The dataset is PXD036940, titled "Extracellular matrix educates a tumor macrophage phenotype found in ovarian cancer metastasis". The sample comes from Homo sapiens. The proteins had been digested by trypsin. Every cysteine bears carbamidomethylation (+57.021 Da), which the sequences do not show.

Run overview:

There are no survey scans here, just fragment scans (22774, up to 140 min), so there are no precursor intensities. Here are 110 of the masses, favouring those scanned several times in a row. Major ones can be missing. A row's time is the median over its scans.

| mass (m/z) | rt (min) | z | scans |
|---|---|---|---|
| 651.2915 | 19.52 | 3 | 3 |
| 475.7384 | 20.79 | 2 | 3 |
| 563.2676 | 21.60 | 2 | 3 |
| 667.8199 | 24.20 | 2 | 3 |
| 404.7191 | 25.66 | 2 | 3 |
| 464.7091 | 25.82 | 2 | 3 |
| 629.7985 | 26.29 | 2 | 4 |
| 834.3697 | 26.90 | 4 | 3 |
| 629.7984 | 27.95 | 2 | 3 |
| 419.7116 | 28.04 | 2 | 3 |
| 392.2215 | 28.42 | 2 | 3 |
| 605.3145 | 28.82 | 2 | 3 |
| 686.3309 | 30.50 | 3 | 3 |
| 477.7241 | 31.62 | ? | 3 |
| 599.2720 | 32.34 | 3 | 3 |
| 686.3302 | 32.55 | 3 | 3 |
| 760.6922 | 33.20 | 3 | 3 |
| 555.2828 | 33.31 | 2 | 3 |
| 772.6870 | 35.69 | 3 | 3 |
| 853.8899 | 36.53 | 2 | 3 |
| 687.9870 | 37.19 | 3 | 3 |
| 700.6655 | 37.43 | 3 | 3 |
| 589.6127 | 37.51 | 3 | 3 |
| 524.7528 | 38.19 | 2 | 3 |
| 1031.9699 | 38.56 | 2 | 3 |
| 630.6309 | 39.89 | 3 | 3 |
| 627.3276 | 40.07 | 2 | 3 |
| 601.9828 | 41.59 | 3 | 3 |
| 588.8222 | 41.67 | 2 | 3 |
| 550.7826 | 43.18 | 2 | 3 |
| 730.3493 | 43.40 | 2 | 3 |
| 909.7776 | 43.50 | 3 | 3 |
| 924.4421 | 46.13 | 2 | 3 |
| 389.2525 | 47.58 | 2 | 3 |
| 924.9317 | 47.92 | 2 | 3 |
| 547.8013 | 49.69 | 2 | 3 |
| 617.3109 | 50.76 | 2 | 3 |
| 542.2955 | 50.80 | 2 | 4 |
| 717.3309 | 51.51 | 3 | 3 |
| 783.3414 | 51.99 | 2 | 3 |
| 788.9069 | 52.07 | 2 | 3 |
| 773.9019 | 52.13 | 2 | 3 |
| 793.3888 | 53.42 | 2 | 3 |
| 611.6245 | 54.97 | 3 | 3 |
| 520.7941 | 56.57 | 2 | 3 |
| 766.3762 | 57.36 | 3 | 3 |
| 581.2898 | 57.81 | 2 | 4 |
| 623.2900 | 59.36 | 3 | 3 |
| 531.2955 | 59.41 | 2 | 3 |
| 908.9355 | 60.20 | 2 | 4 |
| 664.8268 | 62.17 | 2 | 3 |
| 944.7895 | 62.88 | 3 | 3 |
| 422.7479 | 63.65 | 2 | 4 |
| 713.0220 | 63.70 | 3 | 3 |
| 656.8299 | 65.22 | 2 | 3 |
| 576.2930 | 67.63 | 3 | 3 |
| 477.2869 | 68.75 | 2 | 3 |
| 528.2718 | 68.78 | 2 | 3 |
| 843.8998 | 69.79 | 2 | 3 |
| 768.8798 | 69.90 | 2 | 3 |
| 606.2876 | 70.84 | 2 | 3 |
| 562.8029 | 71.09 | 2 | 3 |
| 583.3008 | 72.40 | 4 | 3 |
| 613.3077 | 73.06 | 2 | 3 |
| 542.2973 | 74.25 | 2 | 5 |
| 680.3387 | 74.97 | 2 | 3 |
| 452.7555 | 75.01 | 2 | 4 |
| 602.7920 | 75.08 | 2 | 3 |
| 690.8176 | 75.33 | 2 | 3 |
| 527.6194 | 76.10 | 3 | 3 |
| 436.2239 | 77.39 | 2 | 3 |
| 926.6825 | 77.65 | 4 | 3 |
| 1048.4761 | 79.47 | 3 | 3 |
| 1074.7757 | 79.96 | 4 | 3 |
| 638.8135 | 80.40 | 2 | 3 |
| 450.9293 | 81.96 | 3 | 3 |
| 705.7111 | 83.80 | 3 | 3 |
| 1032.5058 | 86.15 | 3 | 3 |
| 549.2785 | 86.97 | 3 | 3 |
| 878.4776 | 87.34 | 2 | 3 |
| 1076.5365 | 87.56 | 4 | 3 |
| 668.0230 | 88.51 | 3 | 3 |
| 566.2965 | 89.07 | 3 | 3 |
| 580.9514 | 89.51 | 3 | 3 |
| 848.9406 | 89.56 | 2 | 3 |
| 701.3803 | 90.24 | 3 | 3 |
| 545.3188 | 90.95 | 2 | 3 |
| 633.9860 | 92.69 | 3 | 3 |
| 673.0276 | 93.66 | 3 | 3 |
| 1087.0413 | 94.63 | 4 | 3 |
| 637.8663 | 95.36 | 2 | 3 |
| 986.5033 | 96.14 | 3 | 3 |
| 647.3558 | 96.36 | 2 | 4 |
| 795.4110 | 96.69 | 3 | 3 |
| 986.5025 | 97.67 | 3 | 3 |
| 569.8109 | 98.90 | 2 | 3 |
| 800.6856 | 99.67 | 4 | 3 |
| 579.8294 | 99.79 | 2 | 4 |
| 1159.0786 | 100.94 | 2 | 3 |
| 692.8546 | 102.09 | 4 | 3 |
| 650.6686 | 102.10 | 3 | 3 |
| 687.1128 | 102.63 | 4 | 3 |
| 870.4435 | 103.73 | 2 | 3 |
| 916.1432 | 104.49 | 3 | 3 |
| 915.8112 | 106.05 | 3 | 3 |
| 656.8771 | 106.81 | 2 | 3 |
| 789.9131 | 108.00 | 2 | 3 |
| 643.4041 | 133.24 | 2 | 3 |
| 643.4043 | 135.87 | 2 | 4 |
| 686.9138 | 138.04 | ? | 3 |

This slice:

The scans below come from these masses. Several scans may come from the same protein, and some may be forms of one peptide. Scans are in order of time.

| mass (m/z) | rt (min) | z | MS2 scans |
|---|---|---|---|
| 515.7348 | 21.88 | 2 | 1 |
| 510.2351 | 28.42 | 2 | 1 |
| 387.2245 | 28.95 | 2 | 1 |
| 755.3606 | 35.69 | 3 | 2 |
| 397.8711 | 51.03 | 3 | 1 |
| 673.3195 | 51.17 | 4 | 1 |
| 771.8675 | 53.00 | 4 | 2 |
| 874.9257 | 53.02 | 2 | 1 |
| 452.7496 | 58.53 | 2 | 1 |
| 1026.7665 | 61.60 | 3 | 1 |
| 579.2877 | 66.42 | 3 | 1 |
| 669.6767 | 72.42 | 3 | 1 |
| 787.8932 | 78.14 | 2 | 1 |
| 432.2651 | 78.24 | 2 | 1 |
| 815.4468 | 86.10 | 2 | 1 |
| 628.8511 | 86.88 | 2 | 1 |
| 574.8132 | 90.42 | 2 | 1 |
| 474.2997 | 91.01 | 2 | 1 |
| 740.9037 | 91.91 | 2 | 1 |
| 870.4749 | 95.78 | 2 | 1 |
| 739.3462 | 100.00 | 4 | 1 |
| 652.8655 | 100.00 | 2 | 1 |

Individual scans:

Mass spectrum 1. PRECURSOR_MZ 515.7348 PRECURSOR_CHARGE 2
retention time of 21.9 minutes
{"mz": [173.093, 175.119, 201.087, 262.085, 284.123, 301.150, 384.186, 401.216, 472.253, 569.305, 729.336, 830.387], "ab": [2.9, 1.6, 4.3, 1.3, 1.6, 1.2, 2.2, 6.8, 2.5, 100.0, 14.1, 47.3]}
Peak labels:
569.305 y5
830.387 y7
729.336 y6
401.216 y3
201.087 b2
173.093 a2
472.253 y4
384.186 y3-NH3
175.119 y1
284.123 b3-H2O
262.085 internal TC
Candidate: AETCPAPER (prob. 0.99)
Source protein: Unconventional myosin-Ic (MYO1C, O00159)

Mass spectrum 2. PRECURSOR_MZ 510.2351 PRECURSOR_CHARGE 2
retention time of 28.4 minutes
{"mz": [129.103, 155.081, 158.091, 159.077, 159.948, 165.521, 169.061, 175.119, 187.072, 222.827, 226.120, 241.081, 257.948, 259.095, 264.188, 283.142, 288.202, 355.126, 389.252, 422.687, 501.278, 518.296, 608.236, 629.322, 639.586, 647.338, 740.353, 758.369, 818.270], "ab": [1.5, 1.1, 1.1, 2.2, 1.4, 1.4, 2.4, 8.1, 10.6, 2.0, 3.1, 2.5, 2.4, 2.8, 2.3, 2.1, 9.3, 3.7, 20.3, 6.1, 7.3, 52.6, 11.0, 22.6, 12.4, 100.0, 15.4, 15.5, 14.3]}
Peak labels:
647.338 y5
518.296 y4
629.322 y5-H2O
389.252 y3
758.369 y6-H2O
187.072 b2
288.202 y2
175.119 y1
355.126 b4-H2O
259.095 internal EE
241.081 internal EE-H2O
169.061 b2-H2O
159.077 a2
158.091 y1-NH3
Candidate: EGGEEETLR (prob. 0.99)
Source protein: Unconventional myosin-Ic (MYO1C, O00159)

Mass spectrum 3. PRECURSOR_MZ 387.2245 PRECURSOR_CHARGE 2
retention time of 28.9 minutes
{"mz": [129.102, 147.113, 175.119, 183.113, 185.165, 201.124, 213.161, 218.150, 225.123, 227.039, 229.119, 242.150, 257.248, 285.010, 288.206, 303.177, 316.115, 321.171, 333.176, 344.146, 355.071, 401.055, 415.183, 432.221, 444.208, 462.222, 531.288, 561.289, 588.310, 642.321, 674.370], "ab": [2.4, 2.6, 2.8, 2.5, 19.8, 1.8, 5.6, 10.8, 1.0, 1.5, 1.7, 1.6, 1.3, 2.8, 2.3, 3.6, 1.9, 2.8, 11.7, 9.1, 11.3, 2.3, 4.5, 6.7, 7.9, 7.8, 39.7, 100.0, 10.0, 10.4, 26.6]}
Peak labels:
561.289 y5
674.370 y6
185.165 a2
333.176 y3
218.150 y2
344.146 internal VED
444.208 y4-H2O
462.222 y4
213.161 b2
415.183 internal VEDA
147.113 y1
129.102 y1-H2O
316.115 internal EDA
201.124 y2-NH3
229.119 internal VE
Candidate: VIVEDAK (prob. 0.99)
Source protein: Unconventional myosin-Ic (MYO1C, O00159)

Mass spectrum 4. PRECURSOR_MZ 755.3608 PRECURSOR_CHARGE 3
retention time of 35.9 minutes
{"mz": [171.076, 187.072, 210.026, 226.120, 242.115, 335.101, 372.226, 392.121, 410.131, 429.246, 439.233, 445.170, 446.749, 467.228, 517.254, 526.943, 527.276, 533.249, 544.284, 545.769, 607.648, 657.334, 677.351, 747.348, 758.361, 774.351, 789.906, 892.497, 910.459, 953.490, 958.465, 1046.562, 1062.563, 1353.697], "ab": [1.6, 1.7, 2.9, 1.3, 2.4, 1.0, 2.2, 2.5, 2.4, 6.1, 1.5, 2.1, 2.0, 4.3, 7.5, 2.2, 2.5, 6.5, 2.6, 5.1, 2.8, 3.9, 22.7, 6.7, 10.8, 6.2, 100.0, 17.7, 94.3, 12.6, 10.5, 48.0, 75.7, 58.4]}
Peak labels:
789.906 y18++
910.459 y21++
1062.563 y12
1353.697 y15
677.351 y15++
892.497 y10
517.254 internal PGAPGH
429.246 y5
467.228 internal P(ox)GAPGA
242.115 internal P(ox)GA
372.226 y4
445.170 b5
446.749 y10++
187.072 b2
171.076 internal P(ox)G
226.120 internal GAP
Candidate: GENGSP(ox)GAPGAPGHP(ox)GPP(ox)GPVGPAGK (prob. 0.20); alternatively GENGSP(ox)GAPGAP(ox)GHPGPP(ox)GPVGPAGK (prob. 0.15)
Localization is not certain.
Source protein: Collagen alpha-1(III) chain (COL3A1, P02461), if the peptide is right

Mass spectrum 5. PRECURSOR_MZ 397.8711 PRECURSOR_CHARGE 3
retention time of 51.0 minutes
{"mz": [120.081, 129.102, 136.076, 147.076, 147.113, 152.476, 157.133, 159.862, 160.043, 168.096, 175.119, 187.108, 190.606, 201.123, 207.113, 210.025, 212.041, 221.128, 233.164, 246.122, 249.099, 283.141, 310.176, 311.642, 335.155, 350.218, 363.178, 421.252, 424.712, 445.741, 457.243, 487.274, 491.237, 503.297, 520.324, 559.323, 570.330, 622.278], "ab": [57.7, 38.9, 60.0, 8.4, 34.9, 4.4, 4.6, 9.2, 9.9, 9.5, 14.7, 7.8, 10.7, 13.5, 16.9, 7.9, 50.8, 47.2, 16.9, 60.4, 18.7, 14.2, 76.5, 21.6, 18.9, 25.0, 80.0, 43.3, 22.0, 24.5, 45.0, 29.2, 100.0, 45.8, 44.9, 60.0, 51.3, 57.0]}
Peak labels:
491.237 b4
363.178 b3
310.176 y2
246.122 b4++
136.076 immonium Y
120.081 immonium F
622.278 b5
570.330 y4
457.243 y3
129.102 y1-H2O
147.113 y1
311.642 b5++
147.076 y2-NH3++
Candidate: PQHQMLFYK (prob. 0.99)
Source protein: Platelet endothelial cell adhesion molecule (PECAM1, P16284)

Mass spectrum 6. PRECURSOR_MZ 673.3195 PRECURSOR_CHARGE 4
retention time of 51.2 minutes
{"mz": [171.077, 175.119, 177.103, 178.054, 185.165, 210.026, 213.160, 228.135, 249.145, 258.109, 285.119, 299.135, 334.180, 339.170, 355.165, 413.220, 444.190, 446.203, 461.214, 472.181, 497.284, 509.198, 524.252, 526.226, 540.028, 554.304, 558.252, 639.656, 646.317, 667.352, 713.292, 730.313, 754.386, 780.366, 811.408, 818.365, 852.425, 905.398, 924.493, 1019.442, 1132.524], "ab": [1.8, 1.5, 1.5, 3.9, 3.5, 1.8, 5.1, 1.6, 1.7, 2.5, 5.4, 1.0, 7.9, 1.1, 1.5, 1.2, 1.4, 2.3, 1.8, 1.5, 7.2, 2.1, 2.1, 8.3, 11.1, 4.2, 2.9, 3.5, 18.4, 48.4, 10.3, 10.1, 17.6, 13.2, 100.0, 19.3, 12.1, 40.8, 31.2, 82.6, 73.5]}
Peak labels:
811.408 y9
667.352 y7
924.493 y10
646.317 y14-NH3++
754.386 y8
852.425 y19++
713.292 b8-NH3
730.313 b8
526.226 internal P(ox)GNP(ox)GA
334.180 y7++
497.284 y5
285.119 internal P(ox)GN
554.304 y6
258.109 internal P(ox)GS
171.077 internal P(ox)G
249.145 y5++
177.103 a2
175.119 y1
472.181 b5-NH3
299.135 internal GAP(ox)G
Candidate: GFP(ox)GNP(ox)GAP(ox)GSP(ox)GPAGQQGAIGSP(ox)GPAGPR (prob. 0.35)
Source protein: Collagen alpha-1(III) chain (COL3A1, P02461), if the peptide is right

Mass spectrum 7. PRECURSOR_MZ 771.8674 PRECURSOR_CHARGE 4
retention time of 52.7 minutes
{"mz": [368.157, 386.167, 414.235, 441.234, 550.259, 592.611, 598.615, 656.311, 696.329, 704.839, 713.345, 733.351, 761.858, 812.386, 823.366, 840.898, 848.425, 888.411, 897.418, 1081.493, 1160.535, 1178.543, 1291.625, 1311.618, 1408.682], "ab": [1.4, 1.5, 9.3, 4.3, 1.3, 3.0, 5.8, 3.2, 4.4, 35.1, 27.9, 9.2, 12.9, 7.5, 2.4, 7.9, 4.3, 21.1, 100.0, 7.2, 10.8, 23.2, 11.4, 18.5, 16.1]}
Peak labels:
897.418 y19++
704.839 y14++
713.345 y7
1178.543 b13
888.411 y19-H2O++
1311.618 y13
1408.682 y14
761.858 y16++
1291.625 b14
1160.535 b13-H2O
414.235 y4
733.351 y15++
840.898 y18++
812.386 y17++
598.615 y19+++
656.311 y13++
823.366 b9
386.167 internal P(ox)GTGG
550.259 internal PP(ox)GPQG
Candidate: GDTGPP(ox)GPQGLQGLP(ox)GTGGPP(ox)GENGKP(ox)GEP(ox)GPK (prob. 0.30)
Source protein: Collagen alpha-1(III) chain (COL3A1, P02461), if the peptide is right

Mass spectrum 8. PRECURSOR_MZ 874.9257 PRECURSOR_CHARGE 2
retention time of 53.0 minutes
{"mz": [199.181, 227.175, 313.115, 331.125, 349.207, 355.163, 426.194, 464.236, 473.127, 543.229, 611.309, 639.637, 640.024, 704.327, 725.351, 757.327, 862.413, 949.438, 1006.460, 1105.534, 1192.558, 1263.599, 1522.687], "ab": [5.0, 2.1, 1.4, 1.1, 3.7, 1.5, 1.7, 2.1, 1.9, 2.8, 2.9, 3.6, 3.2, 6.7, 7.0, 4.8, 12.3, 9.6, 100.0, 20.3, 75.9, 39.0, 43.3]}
Peak labels:
1006.460 y9
1192.558 y11
1522.687 y15
1263.599 y12
1105.534 y10
862.413 y7
949.438 y8
725.351 y6
704.327 y14++
199.181 a2
349.207 y3
611.309 y5
464.236 y4
227.175 b2
331.125 internal DGSA
Candidate: LLDGSASVGSHNFDTTK (prob. 0.99)
Source protein: Collagen alpha-1(VI) chain (COL6A1, P12109)

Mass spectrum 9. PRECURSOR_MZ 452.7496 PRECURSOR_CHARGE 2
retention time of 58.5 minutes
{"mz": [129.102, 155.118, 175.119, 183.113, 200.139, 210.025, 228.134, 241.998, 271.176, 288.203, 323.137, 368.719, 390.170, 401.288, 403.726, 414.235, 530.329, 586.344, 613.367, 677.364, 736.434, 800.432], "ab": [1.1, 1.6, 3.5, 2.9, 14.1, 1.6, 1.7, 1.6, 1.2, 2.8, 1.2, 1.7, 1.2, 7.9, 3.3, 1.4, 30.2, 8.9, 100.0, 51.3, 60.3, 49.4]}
Peak labels:
613.367 y5-CH4SO
677.364 y5
530.329 y4
200.139 a2
401.288 y3
175.119 y1
288.203 y2
228.134 b2
271.176 y2-NH3
390.170 internal IM(ox)E
Candidate: NIM(ox)EILR (prob. 0.99)
Source protein: Fibrinogen alpha chain (FGA, P02671)

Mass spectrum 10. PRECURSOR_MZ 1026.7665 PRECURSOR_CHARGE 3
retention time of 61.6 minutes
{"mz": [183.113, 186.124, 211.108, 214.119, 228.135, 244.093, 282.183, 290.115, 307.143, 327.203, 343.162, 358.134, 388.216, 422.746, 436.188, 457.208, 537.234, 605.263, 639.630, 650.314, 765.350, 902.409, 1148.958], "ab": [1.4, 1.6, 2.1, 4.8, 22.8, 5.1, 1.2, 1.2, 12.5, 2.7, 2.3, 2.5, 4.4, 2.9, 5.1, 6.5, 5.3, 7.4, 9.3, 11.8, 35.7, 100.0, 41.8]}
Peak labels:
902.409 y7
765.350 y6
228.135 b2
307.143 y2
650.314 y5
457.208 internal NVNE
537.234 y4
244.093 internal NE
436.188 y3
214.119 internal NV
327.203 b3
358.134 internal NEN
343.162 internal VNE
211.108 b2-NH3
186.124 internal NV-CO
290.115 y2-NH3
Candidate: LNVNENVECGNNTCTNNEVHN(deam)LTECK with an M+1 precursor (prob. 0.60); alternatively LNVNEN(deam)VECGNNTCTNNEVHNLTECK with an M+1 precursor (prob. 0.05); alternatively LNVN(deam)ENVECGNNTCTNNEVHNLTECK with an M+1 precursor (prob. 0.05)
Source protein: Receptor-type tyrosine-protein phosphatase C (PTPRC, P08575), if the peptide is right

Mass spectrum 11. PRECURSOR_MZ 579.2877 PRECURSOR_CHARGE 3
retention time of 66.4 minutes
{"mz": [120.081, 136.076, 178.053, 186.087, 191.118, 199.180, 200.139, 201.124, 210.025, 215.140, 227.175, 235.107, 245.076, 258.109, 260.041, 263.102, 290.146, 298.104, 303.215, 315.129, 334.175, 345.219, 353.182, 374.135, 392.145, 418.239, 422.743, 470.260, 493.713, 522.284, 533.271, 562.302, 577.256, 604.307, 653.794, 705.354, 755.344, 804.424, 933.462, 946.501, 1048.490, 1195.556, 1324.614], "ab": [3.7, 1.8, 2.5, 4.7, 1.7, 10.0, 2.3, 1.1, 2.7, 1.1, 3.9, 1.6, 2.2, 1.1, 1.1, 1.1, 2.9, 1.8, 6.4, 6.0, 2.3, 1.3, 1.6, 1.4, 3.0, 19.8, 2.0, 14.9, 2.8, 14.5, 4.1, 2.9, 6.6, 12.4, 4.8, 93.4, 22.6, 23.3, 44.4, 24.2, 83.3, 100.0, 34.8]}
Peak labels:
1195.556 y10
705.354 y6
1048.490 y9
933.462 y8
1324.614 y11
804.424 y7
755.344 y13++
418.239 y3
604.307 y5
199.180 a2
303.215 y2
315.129 internal GQE
653.794 y11-H2O++
186.087 internal GQ
533.271 y4
227.175 b2
120.081 immonium F
392.145 internal EFD
245.076 internal DE
235.107 internal FD-CO
353.182 y6++
374.135 internal EFD-H2O
263.102 internal FD
258.109 internal QE
201.124 internal VT
Candidate: ILGQEFDEVTADDRK (prob. 0.99)
Source protein: Fatty acid-binding protein, adipocyte (FABP4, P15090)

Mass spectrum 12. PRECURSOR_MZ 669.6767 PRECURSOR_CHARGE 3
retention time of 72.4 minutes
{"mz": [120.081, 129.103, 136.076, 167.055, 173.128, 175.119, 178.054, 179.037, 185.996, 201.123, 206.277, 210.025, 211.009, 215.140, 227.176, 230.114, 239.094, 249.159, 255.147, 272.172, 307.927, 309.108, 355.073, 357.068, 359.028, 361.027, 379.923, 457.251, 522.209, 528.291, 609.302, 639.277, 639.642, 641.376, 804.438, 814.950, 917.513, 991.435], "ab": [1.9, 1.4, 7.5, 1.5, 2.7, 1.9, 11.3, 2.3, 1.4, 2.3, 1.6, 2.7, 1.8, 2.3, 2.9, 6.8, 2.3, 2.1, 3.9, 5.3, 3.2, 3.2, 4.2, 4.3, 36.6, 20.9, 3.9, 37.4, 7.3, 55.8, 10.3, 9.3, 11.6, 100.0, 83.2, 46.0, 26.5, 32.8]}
Peak labels:
641.376 y6
804.438 y7
528.291 y5
457.251 y4
991.435 b11
917.513 y8
136.076 immonium Y
272.172 y2
255.147 y2-NH3
173.128 a2
201.123 b2
175.119 y1
Candidate: TVNSATASSGDVLYIAGQPR (prob. 0.90)
Source protein: Integrin alpha-1 (ITGA1, P56199)

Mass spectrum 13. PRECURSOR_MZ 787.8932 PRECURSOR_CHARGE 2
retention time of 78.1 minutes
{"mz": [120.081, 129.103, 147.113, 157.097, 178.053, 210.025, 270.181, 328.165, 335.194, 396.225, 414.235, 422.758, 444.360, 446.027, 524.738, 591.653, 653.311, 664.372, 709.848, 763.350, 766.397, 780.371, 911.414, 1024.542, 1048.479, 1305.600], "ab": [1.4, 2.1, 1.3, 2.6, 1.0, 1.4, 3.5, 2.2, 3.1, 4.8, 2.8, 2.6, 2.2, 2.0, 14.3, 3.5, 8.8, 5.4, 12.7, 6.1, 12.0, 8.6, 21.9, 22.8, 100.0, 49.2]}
Peak labels:
1048.479 y9
1305.600 y12
1024.542 b9
911.414 y8
524.738 y9++
709.848 y13++
653.311 y12++
780.371 y7
763.350 y7-NH3
664.372 b6
396.225 b4-H2O
270.181 b2
335.194 y3
414.235 b4
157.097 b1
129.103 a1
147.113 y1
Candidate: (carb)-IISGIHMQTSESTK (prob. 0.85)
Source protein: Platelet endothelial cell adhesion molecule (PECAM1, P16284)

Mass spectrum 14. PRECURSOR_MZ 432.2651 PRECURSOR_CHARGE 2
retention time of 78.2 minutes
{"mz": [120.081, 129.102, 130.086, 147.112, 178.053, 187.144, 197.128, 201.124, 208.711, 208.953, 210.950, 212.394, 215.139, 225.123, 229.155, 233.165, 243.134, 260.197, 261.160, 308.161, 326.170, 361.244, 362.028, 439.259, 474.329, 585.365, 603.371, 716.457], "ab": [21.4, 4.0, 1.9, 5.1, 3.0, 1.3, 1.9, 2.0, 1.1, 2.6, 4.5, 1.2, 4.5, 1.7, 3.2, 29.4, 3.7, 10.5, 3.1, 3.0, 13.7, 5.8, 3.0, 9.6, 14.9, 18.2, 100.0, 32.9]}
Peak labels:
603.371 y5
716.457 y6
233.165 a2
120.081 immonium F
585.365 y5-H2O
474.329 y4
260.197 y2
361.244 y3
147.112 y1
215.139 internal LT
129.102 y1-H2O
243.134 internal IE
229.155 y4-NH3++
261.160 b2
130.086 y1-NH3
197.128 internal LT-H2O
225.123 internal IE-H2O
187.144 internal LT-CO
Candidate: FIELTLK (prob. 0.99)
Source protein: Unconventional myosin-Ic (MYO1C, O00159) (or a close relative)

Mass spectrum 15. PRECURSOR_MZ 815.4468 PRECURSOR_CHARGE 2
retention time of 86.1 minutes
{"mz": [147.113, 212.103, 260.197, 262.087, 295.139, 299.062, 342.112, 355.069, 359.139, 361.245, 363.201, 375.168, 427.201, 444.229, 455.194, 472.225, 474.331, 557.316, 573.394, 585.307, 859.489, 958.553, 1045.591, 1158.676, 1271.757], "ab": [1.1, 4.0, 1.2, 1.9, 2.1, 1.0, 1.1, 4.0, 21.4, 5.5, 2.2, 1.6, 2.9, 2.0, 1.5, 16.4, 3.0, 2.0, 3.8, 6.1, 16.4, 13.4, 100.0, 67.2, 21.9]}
Peak labels:
1045.591 y10
1158.676 y11
1271.757 y12
359.139 b3
859.489 y8
472.225 b4
958.553 y9
585.307 b5
361.245 y3
212.103 b2
573.394 y5
474.331 y4
295.139 b3-CH4SO
444.229 a4
557.316 a5
262.087 internal NM(ox)
375.168 internal NM(ox)I
455.194 b4-NH3
260.197 y2
147.113 y1
342.112 b3-NH3
Candidate: PNM(ox)IISVNGDVITIK (prob. 0.90); alternatively P(ox)NMIISVNGDVITIK (prob. 0.05)
Localization is not certain.
Source protein: Fatty acid-binding protein, adipocyte (FABP4, P15090)

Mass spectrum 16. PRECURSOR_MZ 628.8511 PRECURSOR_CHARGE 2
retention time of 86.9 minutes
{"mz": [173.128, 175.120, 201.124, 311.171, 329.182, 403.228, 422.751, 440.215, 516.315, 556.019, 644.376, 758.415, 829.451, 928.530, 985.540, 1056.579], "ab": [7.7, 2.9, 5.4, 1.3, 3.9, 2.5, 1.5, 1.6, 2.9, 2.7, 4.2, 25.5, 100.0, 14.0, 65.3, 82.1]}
Peak labels:
829.451 y7
1056.579 y10
985.540 y9
758.415 y6
928.530 y8
173.128 a2
201.124 b2
644.376 y5
329.182 b4
516.315 y4
175.120 y1
403.228 y3
311.171 b4-H2O
Candidate: SLAGVANQLLDR (prob. 0.99)
Source protein: Band 3 anion transport protein (SLC4A1, P02730)

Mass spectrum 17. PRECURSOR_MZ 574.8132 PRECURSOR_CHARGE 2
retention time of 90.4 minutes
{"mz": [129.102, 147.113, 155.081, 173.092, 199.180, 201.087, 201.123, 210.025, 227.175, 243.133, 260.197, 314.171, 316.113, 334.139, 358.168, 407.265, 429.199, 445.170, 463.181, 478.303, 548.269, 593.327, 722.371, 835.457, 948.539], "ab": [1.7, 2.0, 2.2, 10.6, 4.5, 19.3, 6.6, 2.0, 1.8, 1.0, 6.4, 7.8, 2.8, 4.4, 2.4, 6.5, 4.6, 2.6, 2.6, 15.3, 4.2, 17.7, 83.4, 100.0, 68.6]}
Peak labels:
835.457 y7
722.371 y6
948.539 y8
201.087 b2
593.327 y5
478.303 y4
173.092 a2
314.171 b3
407.265 y3
260.197 y2
429.199 internal LEDA
199.180 internal LL-CO
334.139 internal DAF
316.113 internal EDA
463.181 internal EDAF
147.113 y1
227.175 internal LL
129.102 y1-H2O
243.133 internal EL
Candidate: AELLEDAFLK (prob. 0.99)
Source protein: Collagen alpha-1(VI) chain (COL6A1, P12109)

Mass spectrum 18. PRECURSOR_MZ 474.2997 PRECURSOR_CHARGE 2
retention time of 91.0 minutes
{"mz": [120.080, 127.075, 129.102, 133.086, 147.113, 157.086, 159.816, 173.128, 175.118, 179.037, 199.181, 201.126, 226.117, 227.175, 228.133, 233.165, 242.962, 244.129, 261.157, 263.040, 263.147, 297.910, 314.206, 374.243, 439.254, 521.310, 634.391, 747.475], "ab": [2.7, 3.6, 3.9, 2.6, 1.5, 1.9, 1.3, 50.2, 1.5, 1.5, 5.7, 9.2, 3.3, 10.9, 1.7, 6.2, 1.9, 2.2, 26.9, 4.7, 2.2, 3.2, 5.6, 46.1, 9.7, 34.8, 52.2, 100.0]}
Peak labels:
747.475 y6
634.391 y5
173.128 a2
374.243 y3
521.310 y4
261.157 y2
227.175 internal II
201.126 b2
199.181 internal II-CO
314.206 b3
129.102 y1-H2O
120.080 immonium F
244.129 y2-NH3
228.133 internal LN
147.113 y1
Candidate: SIILFLNK (prob. 0.99)
Source protein: Guanine nucleotide-binding protein G(i) subunit alpha-2 (GNAI2, P04899) (or a close relative)

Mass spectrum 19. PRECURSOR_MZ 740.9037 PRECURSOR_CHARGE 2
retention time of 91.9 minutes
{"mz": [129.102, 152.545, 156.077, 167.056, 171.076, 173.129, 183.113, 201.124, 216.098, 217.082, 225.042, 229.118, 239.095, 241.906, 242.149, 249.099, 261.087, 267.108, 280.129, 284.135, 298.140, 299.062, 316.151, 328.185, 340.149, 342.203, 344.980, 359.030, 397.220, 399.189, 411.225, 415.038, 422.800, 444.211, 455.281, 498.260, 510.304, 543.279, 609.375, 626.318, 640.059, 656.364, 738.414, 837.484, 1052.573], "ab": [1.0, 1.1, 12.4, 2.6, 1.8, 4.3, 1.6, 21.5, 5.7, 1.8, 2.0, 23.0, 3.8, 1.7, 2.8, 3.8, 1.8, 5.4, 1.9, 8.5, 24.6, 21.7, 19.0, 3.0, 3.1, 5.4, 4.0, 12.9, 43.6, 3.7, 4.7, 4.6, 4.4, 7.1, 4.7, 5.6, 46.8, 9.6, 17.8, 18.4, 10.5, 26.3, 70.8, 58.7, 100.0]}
Peak labels:
1052.573 y9
738.414 y6
837.484 y7
510.304 y4
397.220 y3
298.140 b3-H2O
229.118 b2
201.124 a2
316.151 b3
626.318 b6-H2O
609.375 y5
156.077 y1
284.135 y2
444.211 internal SQVE
216.098 internal SQ
498.260 b5-H2O
342.203 internal EVI
267.108 y2-NH3
411.225 b4-H2O
328.185 internal VEV
242.149 internal LQ
217.082 internal ES
Candidate: VESLSQVEVILQH (prob. 0.99)
Source protein: Laminin subunit beta-1 (LAMB1, P07942)

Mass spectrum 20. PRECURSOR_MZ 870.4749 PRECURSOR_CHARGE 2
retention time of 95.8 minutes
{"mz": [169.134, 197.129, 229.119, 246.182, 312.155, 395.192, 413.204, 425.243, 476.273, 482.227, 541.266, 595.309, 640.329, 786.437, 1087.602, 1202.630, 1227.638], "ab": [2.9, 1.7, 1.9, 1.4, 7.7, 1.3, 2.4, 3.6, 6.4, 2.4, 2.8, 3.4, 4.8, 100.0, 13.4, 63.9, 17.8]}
Peak labels:
786.437 y7
1202.630 y11
1087.602 y10
312.155 internal PVN(deam)
476.273 y4
640.329 internal PNVTEV
425.243 internal DLPV
169.134 internal PV-CO
541.266 internal PNVTE
413.204 internal PVN(deam)T
229.119 b2
197.129 internal PV
246.182 y2
Candidate: LDLPVN(deam)TSIPNVTEVK (prob. 0.80)
Source protein: Integrin alpha-1 (ITGA1, P56199), if the peptide is right

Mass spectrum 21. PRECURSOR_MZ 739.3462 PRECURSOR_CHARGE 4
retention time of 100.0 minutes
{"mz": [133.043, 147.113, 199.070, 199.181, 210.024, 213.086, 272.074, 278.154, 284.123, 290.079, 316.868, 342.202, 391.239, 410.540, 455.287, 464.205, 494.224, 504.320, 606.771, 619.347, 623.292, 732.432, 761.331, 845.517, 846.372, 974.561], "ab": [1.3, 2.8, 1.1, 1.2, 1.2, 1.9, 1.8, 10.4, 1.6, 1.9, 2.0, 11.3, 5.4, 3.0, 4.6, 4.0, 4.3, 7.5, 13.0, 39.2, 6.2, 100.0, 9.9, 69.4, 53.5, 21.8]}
Peak labels:
732.432 y6
845.517 y7
846.372 b18++
619.347 y5
974.561 y8
606.771 b13++
342.202 internal ILD
278.154 y2
504.320 y4
391.239 y3
455.287 internal ILDI
147.113 y1
213.086 internal PD
290.079 internal EC
284.123 b3
133.043 immonium C(cam)
Candidate: GPEGPQGPP(ox)GHQGPP(ox)GPDECEILDIIMK (prob. 0.30)
Source protein: Collagen alpha-1(VI) chain (COL6A1, P12109), if the peptide is right

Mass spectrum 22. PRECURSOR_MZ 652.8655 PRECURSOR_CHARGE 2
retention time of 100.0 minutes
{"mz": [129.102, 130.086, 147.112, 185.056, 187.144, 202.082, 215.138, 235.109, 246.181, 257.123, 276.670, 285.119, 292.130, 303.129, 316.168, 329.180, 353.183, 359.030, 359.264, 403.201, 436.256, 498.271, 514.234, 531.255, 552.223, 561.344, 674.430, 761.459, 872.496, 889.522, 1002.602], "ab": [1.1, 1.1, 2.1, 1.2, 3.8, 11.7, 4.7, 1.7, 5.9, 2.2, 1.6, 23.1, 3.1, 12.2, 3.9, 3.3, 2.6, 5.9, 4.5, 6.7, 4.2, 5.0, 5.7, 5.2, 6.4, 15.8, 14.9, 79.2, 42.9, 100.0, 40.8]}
Peak labels:
889.522 y8
761.459 y7
872.496 y8-NH3
1002.602 y9
285.119 b3-H2O
561.344 y5
674.430 y6
303.129 b3
202.082 b2
403.201 internal SIMA
246.181 y2
215.138 internal TI
359.264 y3
436.256 y8-H2O++
316.168 internal IMA
187.144 internal TI-CO
329.180 internal NTI
147.112 y1
185.056 b2-NH3
130.086 y1-NH3
129.102 y1-H2O
Candidate: SNTIQSIMAIVK (prob. 0.99)
Source protein: Guanine nucleotide-binding protein G(i) subunit alpha-2 (GNAI2, P04899)

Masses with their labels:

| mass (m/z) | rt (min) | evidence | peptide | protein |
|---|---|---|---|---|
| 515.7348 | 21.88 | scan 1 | AETCPAPER | MYO1C |
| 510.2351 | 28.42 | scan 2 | EGGEEETLR | MYO1C |
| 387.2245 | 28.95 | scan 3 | VIVEDAK | MYO1C |
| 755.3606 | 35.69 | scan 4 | GENGSP(ox)GAPGAPGHP(ox)GPP(ox)GPVGPAGK (only a guess) | COL3A1, if the peptide is right |
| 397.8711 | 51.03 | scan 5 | PQHQMLFYK | PECAM1 |
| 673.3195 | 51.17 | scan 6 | GFP(ox)GNP(ox)GAP(ox)GSP(ox)GPAGQQGAIGSP(ox)GPAGPR (only a guess) | COL3A1, if the peptide is right |
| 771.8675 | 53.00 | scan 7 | GDTGPP(ox)GPQGLQGLP(ox)GTGGPP(ox)GENGKP(ox)GEP(ox)GPK (only a guess) | COL3A1, if the peptide is right |
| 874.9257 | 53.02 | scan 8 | LLDGSASVGSHNFDTTK | COL6A1 |
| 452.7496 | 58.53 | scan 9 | NIM(ox)EILR | FGA |
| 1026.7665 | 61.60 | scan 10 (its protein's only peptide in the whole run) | LNVNENVECGNNTCTNNEVHN(deam)LTECK with an M+1 precursor (uncertain) | PTPRC, if the peptide is right (rests on one peptide) |
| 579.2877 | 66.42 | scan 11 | ILGQEFDEVTADDRK | FABP4 |
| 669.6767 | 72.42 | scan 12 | TVNSATASSGDVLYIAGQPR | ITGA1 |
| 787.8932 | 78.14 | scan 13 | (carb)-IISGIHMQTSESTK | PECAM1 |
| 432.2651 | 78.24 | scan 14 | FIELTLK | MYO1C (or a close relative) |
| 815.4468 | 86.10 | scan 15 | PNM(ox)IISVNGDVITIK (site uncertain) | FABP4 |
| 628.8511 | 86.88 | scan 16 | SLAGVANQLLDR | SLC4A1 |
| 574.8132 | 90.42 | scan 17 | AELLEDAFLK | COL6A1 |
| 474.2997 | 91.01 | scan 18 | SIILFLNK | GNAI2 (or a close relative) |
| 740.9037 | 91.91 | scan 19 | VESLSQVEVILQH | LAMB1 |
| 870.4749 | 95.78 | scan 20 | LDLPVN(deam)TSIPNVTEVK (uncertain) | ITGA1, if the peptide is right |
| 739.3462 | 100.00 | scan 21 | GPEGPQGPP(ox)GHQGPP(ox)GPDECEILDIIMK (only a guess) | COL6A1, if the peptide is right |
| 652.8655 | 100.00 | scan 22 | SNTIQSIMAIVK | GNAI2 |

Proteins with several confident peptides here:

- Scans 1, 2, 3 and 14: 4 peptides of Unconventional myosin-Ic (MYO1C, O00159). These scans cover residues 158-166, 245-253, 449-455 and 948-954 of its 1063 residues. 1 of the peptides could also come from a close relative.
- Scans 5 and 13: 2 peptides of Platelet endothelial cell adhesion molecule (PECAM1, P16284). These scans cover residues 69-77 and 210-223 of its 738 residues.
- Scans 8 and 17: 2 peptides of Collagen alpha-1(VI) chain (COL6A1, P12109). These scans cover residues 794-803 and 833-849 of its 1028 residues. Scan 21 may belong here too.
- Scans 11 and 15: 2 peptides of Fatty acid-binding protein, adipocyte (FABP4, P15090). These scans cover residues 39-53 and 66-80 of its 132 residues.
- Scans 18 and 22: 2 peptides of Guanine nucleotide-binding protein G(i) subunit alpha-2 (GNAI2, P04899). These scans cover residues 75-86 and 264-271 of its 355 residues. 1 of the peptides could also come from a close relative.